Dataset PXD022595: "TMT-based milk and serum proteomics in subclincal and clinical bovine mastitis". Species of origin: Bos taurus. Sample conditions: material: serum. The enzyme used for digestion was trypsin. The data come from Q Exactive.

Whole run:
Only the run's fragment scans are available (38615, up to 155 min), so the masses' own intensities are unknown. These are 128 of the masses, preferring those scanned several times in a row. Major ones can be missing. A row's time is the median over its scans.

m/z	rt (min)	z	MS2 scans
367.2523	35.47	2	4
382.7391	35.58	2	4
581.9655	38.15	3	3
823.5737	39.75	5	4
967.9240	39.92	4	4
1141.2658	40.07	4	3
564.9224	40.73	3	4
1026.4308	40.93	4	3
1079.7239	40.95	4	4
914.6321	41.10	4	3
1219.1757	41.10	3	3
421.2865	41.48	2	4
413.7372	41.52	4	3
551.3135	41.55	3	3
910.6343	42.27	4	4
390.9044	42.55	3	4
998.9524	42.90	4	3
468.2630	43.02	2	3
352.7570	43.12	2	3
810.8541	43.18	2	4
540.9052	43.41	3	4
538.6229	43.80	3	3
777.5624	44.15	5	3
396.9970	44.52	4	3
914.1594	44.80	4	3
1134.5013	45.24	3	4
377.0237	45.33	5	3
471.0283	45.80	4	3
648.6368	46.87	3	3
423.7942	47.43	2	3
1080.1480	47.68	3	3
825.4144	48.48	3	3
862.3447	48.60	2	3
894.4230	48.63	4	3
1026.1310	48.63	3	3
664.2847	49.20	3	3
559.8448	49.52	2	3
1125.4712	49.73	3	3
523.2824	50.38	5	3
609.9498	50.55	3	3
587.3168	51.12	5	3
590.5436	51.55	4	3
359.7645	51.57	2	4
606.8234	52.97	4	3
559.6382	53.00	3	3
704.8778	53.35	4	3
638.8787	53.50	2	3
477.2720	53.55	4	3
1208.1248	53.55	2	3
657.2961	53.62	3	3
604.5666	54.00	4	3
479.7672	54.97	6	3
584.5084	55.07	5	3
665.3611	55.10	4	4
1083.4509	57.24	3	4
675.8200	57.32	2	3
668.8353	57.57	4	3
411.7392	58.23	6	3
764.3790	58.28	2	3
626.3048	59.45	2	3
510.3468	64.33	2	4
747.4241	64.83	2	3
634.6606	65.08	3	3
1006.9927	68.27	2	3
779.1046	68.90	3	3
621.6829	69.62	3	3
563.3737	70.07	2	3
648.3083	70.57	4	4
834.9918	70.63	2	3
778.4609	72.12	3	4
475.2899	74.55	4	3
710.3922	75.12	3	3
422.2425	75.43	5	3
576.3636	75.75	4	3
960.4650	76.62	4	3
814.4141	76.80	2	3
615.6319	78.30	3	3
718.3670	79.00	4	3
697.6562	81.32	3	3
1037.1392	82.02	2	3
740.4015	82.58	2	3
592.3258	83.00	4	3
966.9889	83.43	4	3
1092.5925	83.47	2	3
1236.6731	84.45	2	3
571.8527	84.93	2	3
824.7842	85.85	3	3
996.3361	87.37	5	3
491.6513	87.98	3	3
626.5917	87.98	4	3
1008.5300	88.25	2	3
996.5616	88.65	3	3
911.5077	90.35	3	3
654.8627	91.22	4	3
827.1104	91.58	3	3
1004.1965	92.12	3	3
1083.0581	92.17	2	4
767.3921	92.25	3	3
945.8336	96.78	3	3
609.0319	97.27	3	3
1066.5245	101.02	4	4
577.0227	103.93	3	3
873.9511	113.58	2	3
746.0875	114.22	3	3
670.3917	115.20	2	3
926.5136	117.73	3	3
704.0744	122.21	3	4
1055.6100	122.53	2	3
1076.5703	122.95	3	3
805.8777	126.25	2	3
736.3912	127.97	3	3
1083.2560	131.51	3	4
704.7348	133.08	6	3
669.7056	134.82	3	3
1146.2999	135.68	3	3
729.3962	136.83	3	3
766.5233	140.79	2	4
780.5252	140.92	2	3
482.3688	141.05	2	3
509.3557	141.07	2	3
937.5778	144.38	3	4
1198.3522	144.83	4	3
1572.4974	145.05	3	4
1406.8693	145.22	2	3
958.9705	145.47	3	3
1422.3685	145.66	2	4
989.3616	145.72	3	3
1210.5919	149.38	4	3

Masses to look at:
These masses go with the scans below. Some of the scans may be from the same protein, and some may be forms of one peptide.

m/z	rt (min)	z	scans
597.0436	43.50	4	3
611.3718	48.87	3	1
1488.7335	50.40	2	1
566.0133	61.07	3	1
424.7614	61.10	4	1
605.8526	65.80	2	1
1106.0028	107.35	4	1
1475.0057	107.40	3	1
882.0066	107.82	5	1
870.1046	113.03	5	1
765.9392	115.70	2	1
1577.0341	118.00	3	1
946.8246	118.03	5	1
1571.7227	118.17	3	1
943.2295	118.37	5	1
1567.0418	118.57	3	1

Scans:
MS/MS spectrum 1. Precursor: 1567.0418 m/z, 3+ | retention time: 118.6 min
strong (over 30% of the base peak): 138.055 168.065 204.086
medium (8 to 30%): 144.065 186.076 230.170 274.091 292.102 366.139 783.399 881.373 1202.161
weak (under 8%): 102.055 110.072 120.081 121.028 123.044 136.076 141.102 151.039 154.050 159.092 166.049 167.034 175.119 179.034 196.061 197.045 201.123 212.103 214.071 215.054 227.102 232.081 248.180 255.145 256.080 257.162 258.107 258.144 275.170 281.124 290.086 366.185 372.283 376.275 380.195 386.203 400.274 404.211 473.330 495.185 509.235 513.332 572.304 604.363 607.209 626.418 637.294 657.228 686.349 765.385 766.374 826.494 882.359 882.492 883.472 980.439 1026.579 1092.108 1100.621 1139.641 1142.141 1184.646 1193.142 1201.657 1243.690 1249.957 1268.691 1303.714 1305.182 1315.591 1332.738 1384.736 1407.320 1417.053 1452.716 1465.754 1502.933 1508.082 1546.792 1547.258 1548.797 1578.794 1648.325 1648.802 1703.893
Peak annotations: 376.275 is y1 +K(tmt), 513.332 is y2 +H, 626.418 is y3 +I, 826.494 is y5 +AE, 1026.579 is y7 +AE, 1268.691 is y9 +EL, 400.274 is b2 +(tmt)-GL, 604.363 is b4 +GF, 372.283 is a2, 138.055 is HexNAc fragment oxonium, 144.065 is HexNAc fragment oxonium, 168.065 is HexNAc-2H2O oxonium, 186.076 is HexNAc-H2O oxonium, 204.086 is HexNAc oxonium, 366.139 is HexHexNAc oxonium, 1100.621 is Y0^2, 1202.161 is Y1^2, 1465.754 is Y4^2, 102.055 is immonium E, 110.072 is immonium H, 120.081 is immonium F, 230.170 is tag ion
Best candidate: (tmt)-GLGFNLTELAEAEIHK(tmt) plus an N-glycan near 2499 Da; its composition is open - 90%

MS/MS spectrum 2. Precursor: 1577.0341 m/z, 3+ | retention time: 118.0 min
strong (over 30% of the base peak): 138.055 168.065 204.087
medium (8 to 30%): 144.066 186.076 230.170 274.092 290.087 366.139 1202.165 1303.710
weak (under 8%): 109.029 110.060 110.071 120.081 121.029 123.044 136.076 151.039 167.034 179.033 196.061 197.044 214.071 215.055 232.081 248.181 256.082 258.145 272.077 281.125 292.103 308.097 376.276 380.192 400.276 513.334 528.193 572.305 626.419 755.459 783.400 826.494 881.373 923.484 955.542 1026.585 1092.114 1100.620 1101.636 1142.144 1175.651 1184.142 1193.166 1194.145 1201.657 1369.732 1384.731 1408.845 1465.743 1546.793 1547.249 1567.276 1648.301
Peak annotations: 376.276 is y1 +K(tmt), 513.334 is y2 +H, 626.419 is y3 +I, 755.459 is y4 +E, 826.494 is y5 +A, 955.542 is y6 +E, 1026.585 is y7 +A, 400.276 is b2 +(tmt)-GL, 138.055 is HexNAc fragment oxonium, 144.066 is HexNAc fragment oxonium, 168.065 is HexNAc-2H2O oxonium, 186.076 is HexNAc-H2O oxonium, 204.087 is HexNAc oxonium, 274.092 is NeuAc-H2O oxonium, 290.087 is NeuGc-H2O oxonium, 292.103 is NeuAc oxonium, 308.097 is NeuGc oxonium, 366.139 is HexHexNAc oxonium, 528.193 is Hex2HexNAc oxonium, 923.484 is Y3^3, 1100.620 is Y0^2, 1202.165 is Y1^2, 1303.710 is Y2^2, 1384.731 is Y3^2, 1465.743 is Y4^2, 1546.793 is Y5^2, 380.192 is int(EIH), 110.071 is immonium H, 120.081 is immonium F, 230.170 is tag ion
Best candidate: (tmt)-GLGFN(HexNAc4Hex5NeuAc1NeuGc2)LTELAEAEIHK(tmt) isolated at M+1 - 90%

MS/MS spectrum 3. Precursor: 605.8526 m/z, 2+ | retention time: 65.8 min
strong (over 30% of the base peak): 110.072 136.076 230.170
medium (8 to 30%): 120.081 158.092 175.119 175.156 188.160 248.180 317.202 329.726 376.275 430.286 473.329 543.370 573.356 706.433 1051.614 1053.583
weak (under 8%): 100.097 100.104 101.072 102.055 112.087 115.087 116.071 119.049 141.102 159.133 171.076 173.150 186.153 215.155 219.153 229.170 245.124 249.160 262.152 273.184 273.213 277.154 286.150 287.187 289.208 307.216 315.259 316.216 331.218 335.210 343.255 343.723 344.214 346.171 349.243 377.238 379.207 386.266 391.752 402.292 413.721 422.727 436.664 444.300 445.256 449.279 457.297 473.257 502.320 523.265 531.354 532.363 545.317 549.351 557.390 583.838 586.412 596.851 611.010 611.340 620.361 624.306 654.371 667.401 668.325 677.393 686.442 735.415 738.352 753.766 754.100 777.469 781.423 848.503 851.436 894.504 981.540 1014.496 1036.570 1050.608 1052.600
Peak annotations: 175.119 is y1 +R, 262.152 is y2 +S, 668.325 is y6, 331.218 is b1 +(tmt)-T, 444.300 is b2 +L, 543.370 is b3 +V, 706.433 is b4 +Y, 777.469 is b5 +A, 848.503 is b6 +A, 158.092 is y1-17, 245.124 is y2-17, 346.171 is y3-17, 596.851 is parent-18^2, 112.087 is immonium R-17, 136.076 is immonium Y, 230.170 is tag ion
Best candidate: (tmt)-TLVYAATSR - 75%

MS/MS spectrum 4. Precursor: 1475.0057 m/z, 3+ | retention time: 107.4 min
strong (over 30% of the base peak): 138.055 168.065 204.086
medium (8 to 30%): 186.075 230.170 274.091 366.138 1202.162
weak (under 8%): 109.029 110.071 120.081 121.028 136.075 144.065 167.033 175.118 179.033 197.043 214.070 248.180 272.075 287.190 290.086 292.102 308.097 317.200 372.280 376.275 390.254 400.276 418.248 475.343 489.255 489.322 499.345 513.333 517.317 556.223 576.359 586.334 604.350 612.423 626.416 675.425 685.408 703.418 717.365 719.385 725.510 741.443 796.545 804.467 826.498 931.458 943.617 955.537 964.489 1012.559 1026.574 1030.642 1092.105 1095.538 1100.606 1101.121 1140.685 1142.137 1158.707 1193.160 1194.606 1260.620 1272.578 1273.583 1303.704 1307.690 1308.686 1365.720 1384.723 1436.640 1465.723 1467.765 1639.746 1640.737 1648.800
Peak annotations: 376.275 is y1 +K(tmt), 513.333 is y2 +H, 626.416 is y3 +I, 826.498 is y5 +AE, 955.537 is y6 +E, 1026.574 is y7 +A, 287.190 is b1 +(tmt)-G, 400.276 is b2 +L, 372.280 is a2, 138.055 is HexNAc fragment oxonium, 144.065 is HexNAc fragment oxonium, 168.065 is HexNAc-2H2O oxonium, 186.075 is HexNAc-H2O oxonium, 204.086 is HexNAc oxonium, 274.091 is NeuAc-H2O oxonium, 290.086 is NeuGc-H2O oxonium, 292.102 is NeuAc oxonium, 308.097 is NeuGc oxonium, 366.138 is HexHexNAc oxonium, 1202.162 is Y1^2, 1303.704 is Y2^2, 1384.723 is Y3^2, 110.071 is immonium H, 120.081 is immonium F, 230.170 is tag ion
Best candidate: (tmt)-GLGFN(HexNAc4Hex5NeuAc1NeuGc1)LTELAEAEIHK(tmt) isolated at M+2 - 90%

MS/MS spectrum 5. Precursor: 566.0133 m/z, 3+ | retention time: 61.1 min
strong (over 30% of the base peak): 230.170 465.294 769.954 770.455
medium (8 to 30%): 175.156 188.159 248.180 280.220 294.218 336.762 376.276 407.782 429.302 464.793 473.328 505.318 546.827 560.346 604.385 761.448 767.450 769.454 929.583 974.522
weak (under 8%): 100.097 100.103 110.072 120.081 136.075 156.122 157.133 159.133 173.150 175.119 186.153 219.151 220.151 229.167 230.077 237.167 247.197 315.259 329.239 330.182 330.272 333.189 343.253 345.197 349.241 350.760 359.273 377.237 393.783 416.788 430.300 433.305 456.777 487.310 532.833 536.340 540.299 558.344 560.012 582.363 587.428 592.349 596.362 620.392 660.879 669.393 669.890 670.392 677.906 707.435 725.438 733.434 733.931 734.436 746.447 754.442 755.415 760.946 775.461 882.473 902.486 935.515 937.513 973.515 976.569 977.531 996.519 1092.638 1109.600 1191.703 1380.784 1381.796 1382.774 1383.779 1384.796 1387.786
Peak annotations: 376.276 is y1 +K(tmt), 505.318 is y2 +E, 604.385 is y3 +V, 767.450 is y4 +Y, 882.473 is y5 +D, 996.519 is y6 +N, 1109.600 is y7 +I, 587.428 is b1 +(tmt)-K(tmt), 294.218 is b1^2, 350.760 is b2^2 +I, 407.782 is b3^2 +N, 929.583 is b4 +D, 465.294 is b4^2, 1092.638 is b5 +Y, 546.827 is b5^2, 1191.703 is b6 +V, 596.362 is b6^2, 660.879 is b7^2 +E, 487.310 is y2-18, 456.777 is b4-17^2, 560.012 is parent-18^3, 136.075 is immonium Y, 230.170 is tag ion
Best candidate: (tmt)-K(tmt)INDYVEK(tmt) - 99%

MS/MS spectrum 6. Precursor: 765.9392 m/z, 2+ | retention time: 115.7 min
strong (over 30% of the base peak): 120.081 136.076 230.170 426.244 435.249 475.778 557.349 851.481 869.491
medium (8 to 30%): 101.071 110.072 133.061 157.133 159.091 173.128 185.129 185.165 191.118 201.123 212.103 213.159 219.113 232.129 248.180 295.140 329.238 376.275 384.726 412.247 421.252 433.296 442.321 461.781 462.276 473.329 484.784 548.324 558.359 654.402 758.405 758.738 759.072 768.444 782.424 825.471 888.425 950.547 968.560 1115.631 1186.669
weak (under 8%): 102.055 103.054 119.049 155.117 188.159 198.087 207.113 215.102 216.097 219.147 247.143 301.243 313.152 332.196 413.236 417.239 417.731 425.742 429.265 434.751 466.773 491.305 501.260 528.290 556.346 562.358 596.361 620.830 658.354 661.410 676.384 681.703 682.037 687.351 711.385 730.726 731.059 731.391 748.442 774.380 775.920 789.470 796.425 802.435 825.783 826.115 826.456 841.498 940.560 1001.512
Peak annotations: 133.061 is y1 +N, 232.129 is y2 +V, 329.238 is b1 +(tmt)-V, 442.321 is b2 +L, 557.349 is b3 +D, 654.402 is b4 +P, 768.444 is b5 +N, 869.491 is b6 +T, 968.560 is b7 +V, 1115.631 is b8 +F, 1186.669 is b9 +A, 215.102 is y2-17, 851.481 is b6-18, 950.547 is b7-18, 301.243 is a1, 841.498 is a6, 940.560 is a7, 295.140 is int(PNT-18), 313.152 is int(PNT), 332.196 is int(FAL), 120.081 is immonium F, 230.170 is tag ion
Best candidate: (tmt)-VLDPNTVFALVN - 99%

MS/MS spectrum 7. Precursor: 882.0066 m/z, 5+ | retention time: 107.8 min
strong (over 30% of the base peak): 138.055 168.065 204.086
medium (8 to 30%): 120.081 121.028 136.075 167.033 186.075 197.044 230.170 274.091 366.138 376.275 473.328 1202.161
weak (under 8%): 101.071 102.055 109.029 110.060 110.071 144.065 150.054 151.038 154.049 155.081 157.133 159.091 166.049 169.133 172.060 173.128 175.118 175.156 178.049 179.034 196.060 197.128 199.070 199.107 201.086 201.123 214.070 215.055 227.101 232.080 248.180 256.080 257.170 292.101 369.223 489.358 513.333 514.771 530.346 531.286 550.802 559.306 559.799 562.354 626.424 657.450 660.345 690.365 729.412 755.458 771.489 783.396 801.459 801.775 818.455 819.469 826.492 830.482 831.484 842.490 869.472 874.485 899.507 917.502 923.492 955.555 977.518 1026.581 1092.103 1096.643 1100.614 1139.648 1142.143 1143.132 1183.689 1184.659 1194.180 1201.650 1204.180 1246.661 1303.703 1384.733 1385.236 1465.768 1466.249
Peak annotations: 376.275 is y1 +K(tmt), 513.333 is y2 +H, 257.170 is y2^2, 626.424 is y3 +I, 755.458 is y4 +E, 826.492 is y5 +A, 955.555 is y6 +E, 1026.581 is y7 +A, 1139.648 is y8 +L, 831.484 is b6, 369.223 is y4-18^2, 138.055 is HexNAc fragment oxonium, 144.065 is HexNAc fragment oxonium, 168.065 is HexNAc-2H2O oxonium, 186.075 is HexNAc-H2O oxonium, 204.086 is HexNAc oxonium, 274.091 is NeuAc-H2O oxonium, 292.101 is NeuAc oxonium, 366.138 is HexHexNAc oxonium, 801.775 is Y1^3, 869.472 is Y2^3, 923.492 is Y3^3, 977.518 is Y4^3, 1100.614 is Y0^2, 1202.161 is Y1^2, 1303.703 is Y2^2, 1384.733 is Y3^2, 1465.768 is Y4^2, 201.086 is int(AE), 102.055 is immonium E, 110.071 is immonium H, 120.081 is immonium F, 230.170 is tag ion, 1385.236 is Y3^2 M+1
Best candidate: (tmt)-GLGFN(HexNAc4Hex5NeuAc2)LTELAEAEIHK(tmt) isolated at M+1 - 90%

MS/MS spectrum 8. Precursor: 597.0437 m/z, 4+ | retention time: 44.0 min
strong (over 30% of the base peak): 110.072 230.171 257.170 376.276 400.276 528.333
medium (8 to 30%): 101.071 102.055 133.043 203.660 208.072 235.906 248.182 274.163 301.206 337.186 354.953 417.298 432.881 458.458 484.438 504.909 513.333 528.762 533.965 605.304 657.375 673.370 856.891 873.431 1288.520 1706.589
Peak annotations: 376.276 is y1 +K(tmt), 513.333 is y2 +H, 257.170 is y2^2, 673.370 is y3 +C(cam), 337.186 is y3^2, 605.304 is y8^2, 432.881 is y9^3 +S, 504.909 is y11^3 +DT, 301.206 is b1 +(tmt)-A, 400.276 is b2 +V, 528.333 is b3 +Q, 657.375 is b4 +E, 856.891 is b14^2, 101.071 is immonium Q, 102.055 is immonium E, 110.072 is immonium H, 133.043 is immonium C(cam), 230.171 is tag ion
Best candidate: (tmt)-AVQETDDTSHQEAAC(cam)HK(tmt) - 99%

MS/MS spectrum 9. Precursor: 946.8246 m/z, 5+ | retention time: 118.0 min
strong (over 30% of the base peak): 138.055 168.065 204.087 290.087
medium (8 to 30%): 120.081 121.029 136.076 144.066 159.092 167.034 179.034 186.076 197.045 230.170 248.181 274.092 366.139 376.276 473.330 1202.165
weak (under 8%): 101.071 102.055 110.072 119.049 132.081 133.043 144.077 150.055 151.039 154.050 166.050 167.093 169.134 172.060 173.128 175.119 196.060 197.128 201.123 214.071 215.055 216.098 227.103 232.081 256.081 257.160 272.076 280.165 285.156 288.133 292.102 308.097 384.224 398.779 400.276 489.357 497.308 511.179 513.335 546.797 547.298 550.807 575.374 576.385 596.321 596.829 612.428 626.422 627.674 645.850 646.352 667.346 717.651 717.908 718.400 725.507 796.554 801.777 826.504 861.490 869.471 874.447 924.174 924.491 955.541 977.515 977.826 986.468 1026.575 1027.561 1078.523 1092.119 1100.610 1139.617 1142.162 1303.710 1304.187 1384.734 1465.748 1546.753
Peak annotations: 376.276 is y1 +K(tmt), 513.335 is y2 +H, 626.422 is y3 +I, 826.504 is y5 +AE, 955.541 is y6 +E, 1026.575 is y7 +A, 400.276 is b2 +(tmt)-GL, 718.400 is b5 +GFN, 138.055 is HexNAc fragment oxonium, 144.066 is HexNAc fragment oxonium, 168.065 is HexNAc-2H2O oxonium, 186.076 is HexNAc-H2O oxonium, 204.087 is HexNAc oxonium, 274.092 is NeuAc-H2O oxonium, 290.087 is NeuGc-H2O oxonium, 292.102 is NeuAc oxonium, 308.097 is NeuGc oxonium, 366.139 is HexHexNAc oxonium, 550.807 is Y0^4, 801.777 is Y1^3, 869.471 is Y2^3, 977.515 is Y4^3, 1100.610 is Y0^2, 1202.165 is Y1^2, 1303.710 is Y2^2, 1384.734 is Y3^2, 1465.748 is Y4^2, 102.055 is immonium E, 110.072 is immonium H, 120.081 is immonium F, 230.170 is tag ion
Best candidate: (tmt)-GLGFN(HexNAc4Hex5NeuAc1NeuGc2)LTELAEAEIHK(tmt) isolated at M+2 - 90%

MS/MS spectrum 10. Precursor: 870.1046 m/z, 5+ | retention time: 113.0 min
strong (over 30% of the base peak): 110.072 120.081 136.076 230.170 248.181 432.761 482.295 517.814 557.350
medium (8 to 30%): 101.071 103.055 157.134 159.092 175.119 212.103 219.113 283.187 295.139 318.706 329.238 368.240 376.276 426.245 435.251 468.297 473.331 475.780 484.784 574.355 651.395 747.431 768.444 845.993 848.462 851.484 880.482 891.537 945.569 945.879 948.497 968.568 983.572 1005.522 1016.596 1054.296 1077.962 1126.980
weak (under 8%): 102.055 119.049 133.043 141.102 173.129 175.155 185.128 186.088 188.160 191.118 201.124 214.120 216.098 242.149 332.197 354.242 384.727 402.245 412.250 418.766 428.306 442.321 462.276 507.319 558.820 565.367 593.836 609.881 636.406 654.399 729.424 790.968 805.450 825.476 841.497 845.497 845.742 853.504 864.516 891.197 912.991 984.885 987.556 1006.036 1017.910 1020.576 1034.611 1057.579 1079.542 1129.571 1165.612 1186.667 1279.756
Relative to scan 6, the neutral mass is about 2815.62 Da heavier. Recurring here: that scan's b1, b2, b3, b4, b5, b7 and b9.
Peak annotations: 376.276 is y1 +K(tmt), 507.319 is y2 +M, 880.482 is y5 +PFE, 1279.756 is y13^2, 853.504 is y13^3, 891.197 is y14^3 +I, 945.569 is y15^3 +Y, 983.572 is y16^3 +N, 1016.596 is y17^3 +V, 1054.296 is y18^3 +L, 1077.962 is y19^3 +A, 1126.980 is y20^3 +F, 329.238 is b1 +(tmt)-V, 442.321 is b2 +L, 557.350 is b3 +D, 654.399 is b4 +P, 768.444 is b5 +N, 968.568 is b7 +TV, 1186.667 is b9 +FA, 851.484 is b6-18, 332.197 is int(FAL), 102.055 is immonium E, 120.081 is immonium F, 136.076 is immonium Y, 159.092 is immonium W, 230.170 is tag ion, 891.537 is y14^3 M+1
Best candidate: (tmt)-VLDPNTVFALVNYISFK(tmt)GK(tmt)WEK(tmt)PFEMK(tmt) - 99%

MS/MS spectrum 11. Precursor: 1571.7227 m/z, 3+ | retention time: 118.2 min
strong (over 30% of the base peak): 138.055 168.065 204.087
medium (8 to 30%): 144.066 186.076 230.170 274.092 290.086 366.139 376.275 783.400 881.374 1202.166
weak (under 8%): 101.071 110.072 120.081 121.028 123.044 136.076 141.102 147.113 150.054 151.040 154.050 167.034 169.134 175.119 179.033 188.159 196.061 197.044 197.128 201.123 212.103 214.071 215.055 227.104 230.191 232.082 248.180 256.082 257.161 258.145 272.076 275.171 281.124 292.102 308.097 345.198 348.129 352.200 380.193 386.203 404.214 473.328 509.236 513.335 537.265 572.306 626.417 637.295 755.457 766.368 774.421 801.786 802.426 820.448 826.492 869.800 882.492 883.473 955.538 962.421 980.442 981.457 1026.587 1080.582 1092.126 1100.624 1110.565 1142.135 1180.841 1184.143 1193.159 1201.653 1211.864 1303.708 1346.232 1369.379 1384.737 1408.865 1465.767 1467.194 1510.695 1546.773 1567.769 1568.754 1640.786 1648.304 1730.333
Peak annotations: 376.275 is y1 +K(tmt), 513.335 is y2 +H, 626.417 is y3 +I, 755.457 is y4 +E, 826.492 is y5 +A, 955.538 is y6 +E, 1026.587 is y7 +A, 138.055 is HexNAc fragment oxonium, 144.066 is HexNAc fragment oxonium, 168.065 is HexNAc-2H2O oxonium, 186.076 is HexNAc-H2O oxonium, 204.087 is HexNAc oxonium, 274.092 is NeuAc-H2O oxonium, 292.102 is NeuAc oxonium, 366.139 is HexHexNAc oxonium, 801.786 is Y1^3, 1100.624 is Y0^2, 1202.166 is Y1^2, 1303.708 is Y2^2, 1384.737 is Y3^2, 1465.767 is Y4^2, 1546.773 is Y5^2, 380.193 is int(EIH), 110.072 is immonium H, 120.081 is immonium F, 230.170 is tag ion
Best candidate: (tmt)-GLGFNLTELAEAEIHK(tmt) carrying about 2513 Da of N-glycan of unsettled composition - 90%

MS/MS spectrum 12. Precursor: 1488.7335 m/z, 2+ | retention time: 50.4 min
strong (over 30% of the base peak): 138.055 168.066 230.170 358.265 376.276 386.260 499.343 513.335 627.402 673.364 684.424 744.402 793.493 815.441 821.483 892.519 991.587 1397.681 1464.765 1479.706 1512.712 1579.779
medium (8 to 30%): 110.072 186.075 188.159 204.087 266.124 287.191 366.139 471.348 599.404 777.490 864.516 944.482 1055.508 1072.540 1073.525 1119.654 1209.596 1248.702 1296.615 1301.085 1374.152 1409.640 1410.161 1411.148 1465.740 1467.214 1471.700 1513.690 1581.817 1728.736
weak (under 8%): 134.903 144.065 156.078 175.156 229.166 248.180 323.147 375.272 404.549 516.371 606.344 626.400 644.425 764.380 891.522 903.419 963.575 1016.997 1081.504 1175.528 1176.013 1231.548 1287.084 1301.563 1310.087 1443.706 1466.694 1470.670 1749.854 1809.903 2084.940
Compared with scan 8, this peptide measures about 591.31 Da heavier. Recurring here: that scan's y1, y2 and y3. Moved by the same mass: that scan's b1 to 892.519 (b7 here), b2 to 991.587 (b8 here), b3 to 1119.654 (b9 here).
Peak annotations: 376.276 is y1 +K(tmt), 513.335 is y2 +H, 673.364 is y3 +C(cam), 744.402 is y4 +A, 815.441 is y5 +A, 944.482 is y6 +E, 1072.540 is y7 +Q, 1209.596 is y8 +H, 1397.681 is y10 +TS, 1512.712 is y11 +D, 2084.940 is y16, 1175.528 is y19^2 +GHA, 287.191 is b1 +(tmt)-G, 386.260 is b2 +V, 499.343 is b3 +L, 627.402 is b4 +Q, 684.424 is b5 +G, 821.483 is b6 +H, 892.519 is b7 +A, 991.587 is b8 +V, 1119.654 is b9 +Q, 1464.765 is b12 +ETD, 1579.779 is b13 +D, 1016.997 is b17^2, 1055.508 is y7-17, 1749.854 is b15-18, 358.265 is a2, 471.348 is a3, 599.404 is a4, 793.493 is a6, 266.124 is int(HQ), 323.147 is int(QGH), 110.072 is immonium H, 230.170 is tag ion
Best candidate: (tmt)-GVLQGHAVQETDDTSHQEAAC(cam)HK(tmt) - 99%

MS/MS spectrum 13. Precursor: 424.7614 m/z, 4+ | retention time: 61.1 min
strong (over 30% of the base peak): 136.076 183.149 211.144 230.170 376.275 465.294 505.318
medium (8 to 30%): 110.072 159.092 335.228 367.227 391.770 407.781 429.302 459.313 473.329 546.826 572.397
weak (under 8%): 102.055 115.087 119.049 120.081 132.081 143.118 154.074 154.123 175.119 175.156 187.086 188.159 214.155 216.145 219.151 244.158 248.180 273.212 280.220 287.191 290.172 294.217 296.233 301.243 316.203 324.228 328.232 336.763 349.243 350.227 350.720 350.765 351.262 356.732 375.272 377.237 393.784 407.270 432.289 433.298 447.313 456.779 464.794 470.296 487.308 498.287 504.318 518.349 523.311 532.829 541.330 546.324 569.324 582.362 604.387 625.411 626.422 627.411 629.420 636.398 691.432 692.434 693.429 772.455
Same neutral mass as scan 5, at another charge and at about the same time. The peaks in common include that scan's b1^2, b3^2, b4^2, b5^2, y1, y2 and y3.
Peak annotations: 376.275 is y1 +K(tmt), 505.318 is y2 +E, 604.387 is y3 +V, 294.217 is b1^2 +(tmt)-K(tmt), 407.781 is b3^2 +IN, 465.294 is b4^2 +D, 546.826 is b5^2 +Y, 487.308 is y2-18, 244.158 is y2-18^2, 456.779 is b4-17^2, 102.055 is immonium E, 136.076 is immonium Y, 230.170 is tag ion
Best candidate: (tmt)-K(tmt)INDYVEK(tmt) - 99%

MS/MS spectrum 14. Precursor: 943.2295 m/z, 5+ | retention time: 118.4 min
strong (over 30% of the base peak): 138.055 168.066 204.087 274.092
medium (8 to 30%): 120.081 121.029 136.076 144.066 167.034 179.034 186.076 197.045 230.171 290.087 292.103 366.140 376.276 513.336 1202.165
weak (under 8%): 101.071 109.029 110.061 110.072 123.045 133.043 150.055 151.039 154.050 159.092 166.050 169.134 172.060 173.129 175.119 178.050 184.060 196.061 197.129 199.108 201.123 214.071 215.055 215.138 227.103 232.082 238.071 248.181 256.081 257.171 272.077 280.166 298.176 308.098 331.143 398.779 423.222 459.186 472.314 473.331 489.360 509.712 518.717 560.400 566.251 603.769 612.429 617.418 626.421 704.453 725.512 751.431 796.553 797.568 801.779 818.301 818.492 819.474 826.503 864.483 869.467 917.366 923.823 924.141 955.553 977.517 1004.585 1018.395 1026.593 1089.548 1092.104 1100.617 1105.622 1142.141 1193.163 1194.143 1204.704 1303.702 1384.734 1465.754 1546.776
Peak annotations: 376.276 is y1 +K(tmt), 513.336 is y2 +H, 257.171 is y2^2, 626.421 is y3 +I, 826.503 is y5 +AE, 955.553 is y6 +E, 1026.593 is y7 +A, 138.055 is HexNAc fragment oxonium, 144.066 is HexNAc fragment oxonium, 168.066 is HexNAc-2H2O oxonium, 186.076 is HexNAc-H2O oxonium, 204.087 is HexNAc oxonium, 274.092 is NeuAc-H2O oxonium, 290.087 is NeuGc-H2O oxonium, 292.103 is NeuAc oxonium, 308.098 is NeuGc oxonium, 366.140 is HexHexNAc oxonium, 801.779 is Y1^3, 869.467 is Y2^3, 977.517 is Y4^3, 1100.617 is Y0^2, 1202.165 is Y1^2, 1303.702 is Y2^2, 1384.734 is Y3^2, 1465.754 is Y4^2, 1546.776 is Y5^2, 197.129 is int(LT-18), 215.138 is int(LT), 110.072 is immonium H, 120.081 is immonium F, 230.171 is tag ion
Best candidate: (tmt)-GLGFN(HexNAc4Hex5NeuAc2NeuGc1)LTELAEAEIHK(tmt) - 90%

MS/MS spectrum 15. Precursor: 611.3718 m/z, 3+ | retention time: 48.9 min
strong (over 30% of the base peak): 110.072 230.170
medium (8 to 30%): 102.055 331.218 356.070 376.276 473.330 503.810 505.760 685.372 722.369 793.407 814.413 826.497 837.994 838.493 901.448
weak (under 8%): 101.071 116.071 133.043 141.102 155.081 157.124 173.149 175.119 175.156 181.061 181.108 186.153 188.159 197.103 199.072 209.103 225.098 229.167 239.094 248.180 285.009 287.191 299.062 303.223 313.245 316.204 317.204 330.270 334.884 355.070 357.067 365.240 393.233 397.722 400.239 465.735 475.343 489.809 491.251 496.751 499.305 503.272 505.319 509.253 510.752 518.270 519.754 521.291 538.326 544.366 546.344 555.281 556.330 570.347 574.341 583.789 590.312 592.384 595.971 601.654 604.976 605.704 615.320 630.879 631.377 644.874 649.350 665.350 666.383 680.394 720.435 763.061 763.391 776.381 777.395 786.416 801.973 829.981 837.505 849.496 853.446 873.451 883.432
Peak annotations: 376.276 is y1 +K(tmt), 473.330 is y2 +P, 544.366 is y3 +A, 826.497 is y6 +PGQ, 592.384 is y7^2 +K(tmt), 720.435 is y9^2 +QQ, 393.233 is b1 +(tmt)-Y, 521.291 is b2 +Q, 649.350 is b3 +Q, 503.810 is b4^2 +K(tmt), 644.874 is b7^2 +PGQ, 680.394 is b8^2 +A, 365.240 is a1, 101.071 is immonium Q, 230.170 is tag ion
Best candidate: (tmt)-YQQK(tmt)PGQAPK(tmt) - 85%

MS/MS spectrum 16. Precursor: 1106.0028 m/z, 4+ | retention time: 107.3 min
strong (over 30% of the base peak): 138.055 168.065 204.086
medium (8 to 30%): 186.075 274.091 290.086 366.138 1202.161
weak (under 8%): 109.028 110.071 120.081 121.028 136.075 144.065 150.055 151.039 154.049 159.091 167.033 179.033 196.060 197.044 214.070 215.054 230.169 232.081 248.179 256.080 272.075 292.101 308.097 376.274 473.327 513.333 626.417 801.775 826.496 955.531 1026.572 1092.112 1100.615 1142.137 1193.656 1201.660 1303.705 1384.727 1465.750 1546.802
Peak annotations: 376.274 is y1 +K(tmt), 513.333 is y2 +H, 626.417 is y3 +I, 826.496 is y5 +AE, 955.531 is y6 +E, 1026.572 is y7 +A, 138.055 is HexNAc fragment oxonium, 144.065 is HexNAc fragment oxonium, 168.065 is HexNAc-2H2O oxonium, 186.075 is HexNAc-H2O oxonium, 204.086 is HexNAc oxonium, 274.091 is NeuAc-H2O oxonium, 290.086 is NeuGc-H2O oxonium, 292.101 is NeuAc oxonium, 308.097 is NeuGc oxonium, 366.138 is HexHexNAc oxonium, 801.775 is Y1^3, 1100.615 is Y0^2, 1202.161 is Y1^2, 1303.705 is Y2^2, 1384.727 is Y3^2, 1465.750 is Y4^2, 110.071 is immonium H, 120.081 is immonium F, 230.169 is tag ion
Best candidate: (tmt)-GLGFN(HexNAc4Hex5NeuAc1NeuGc1)LTELAEAEIHK(tmt) - 90%

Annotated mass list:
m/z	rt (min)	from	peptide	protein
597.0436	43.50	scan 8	(tmt)-AVQETDDTSHQEAAC(cam)HK(tmt)	SERPINA1
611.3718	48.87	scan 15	(tmt)-YQQK(tmt)PGQAPK(tmt)	Ig-like domain-containing protein (A0ABI0P604)
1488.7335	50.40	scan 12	(tmt)-GVLQGHAVQETDDTSHQEAAC(cam)HK(tmt)	SERPINA1
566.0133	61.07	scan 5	(tmt)-K(tmt)INDYVEK(tmt)	SERPINA1
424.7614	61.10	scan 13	(tmt)-K(tmt)INDYVEK(tmt)	SERPINA1
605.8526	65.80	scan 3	(tmt)-TLVYAATSR (uncertain)	-
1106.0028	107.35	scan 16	(tmt)-GLGFN(HexNAc4Hex5NeuAc1NeuGc1)LTELAEAEIHK(tmt)	SERPINA1
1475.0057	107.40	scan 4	(tmt)-GLGFN(HexNAc4Hex5NeuAc1NeuGc1)LTELAEAEIHK(tmt) isolated at M+2	SERPINA1
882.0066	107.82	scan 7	(tmt)-GLGFN(HexNAc4Hex5NeuAc2)LTELAEAEIHK(tmt) isolated at M+1	SERPINA1
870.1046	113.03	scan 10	(tmt)-VLDPNTVFALVNYISFK(tmt)GK(tmt)WEK(tmt)PFEMK(tmt)	SERPINA1
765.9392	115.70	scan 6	(tmt)-VLDPNTVFALVN	SERPINA1
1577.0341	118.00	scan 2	(tmt)-GLGFN(HexNAc4Hex5NeuAc1NeuGc2)LTELAEAEIHK(tmt) isolated at M+1	SERPINA1
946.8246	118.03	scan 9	(tmt)-GLGFN(HexNAc4Hex5NeuAc1NeuGc2)LTELAEAEIHK(tmt) isolated at M+2	SERPINA1
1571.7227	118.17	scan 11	(tmt)-GLGFNLTELAEAEIHK(tmt) carrying about 2513 Da of N-glycan of unsettled composition	SERPINA1
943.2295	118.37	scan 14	(tmt)-GLGFN(HexNAc4Hex5NeuAc2NeuGc1)LTELAEAEIHK(tmt)	SERPINA1
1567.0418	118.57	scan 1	(tmt)-GLGFNLTELAEAEIHK(tmt) plus an N-glycan near 2499 Da; its composition is open	SERPINA1

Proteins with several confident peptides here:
- Scans 1, 2, 4, 5, 6, 7, 8, 9, 10, 11, 12, 13, 14 and 16: 6 peptides of Alpha-1-antiproteinase (SERPINA1, P34955). These scans cover residues 25-47, 101-116, 178-185 and 197-223 of its 416 residues.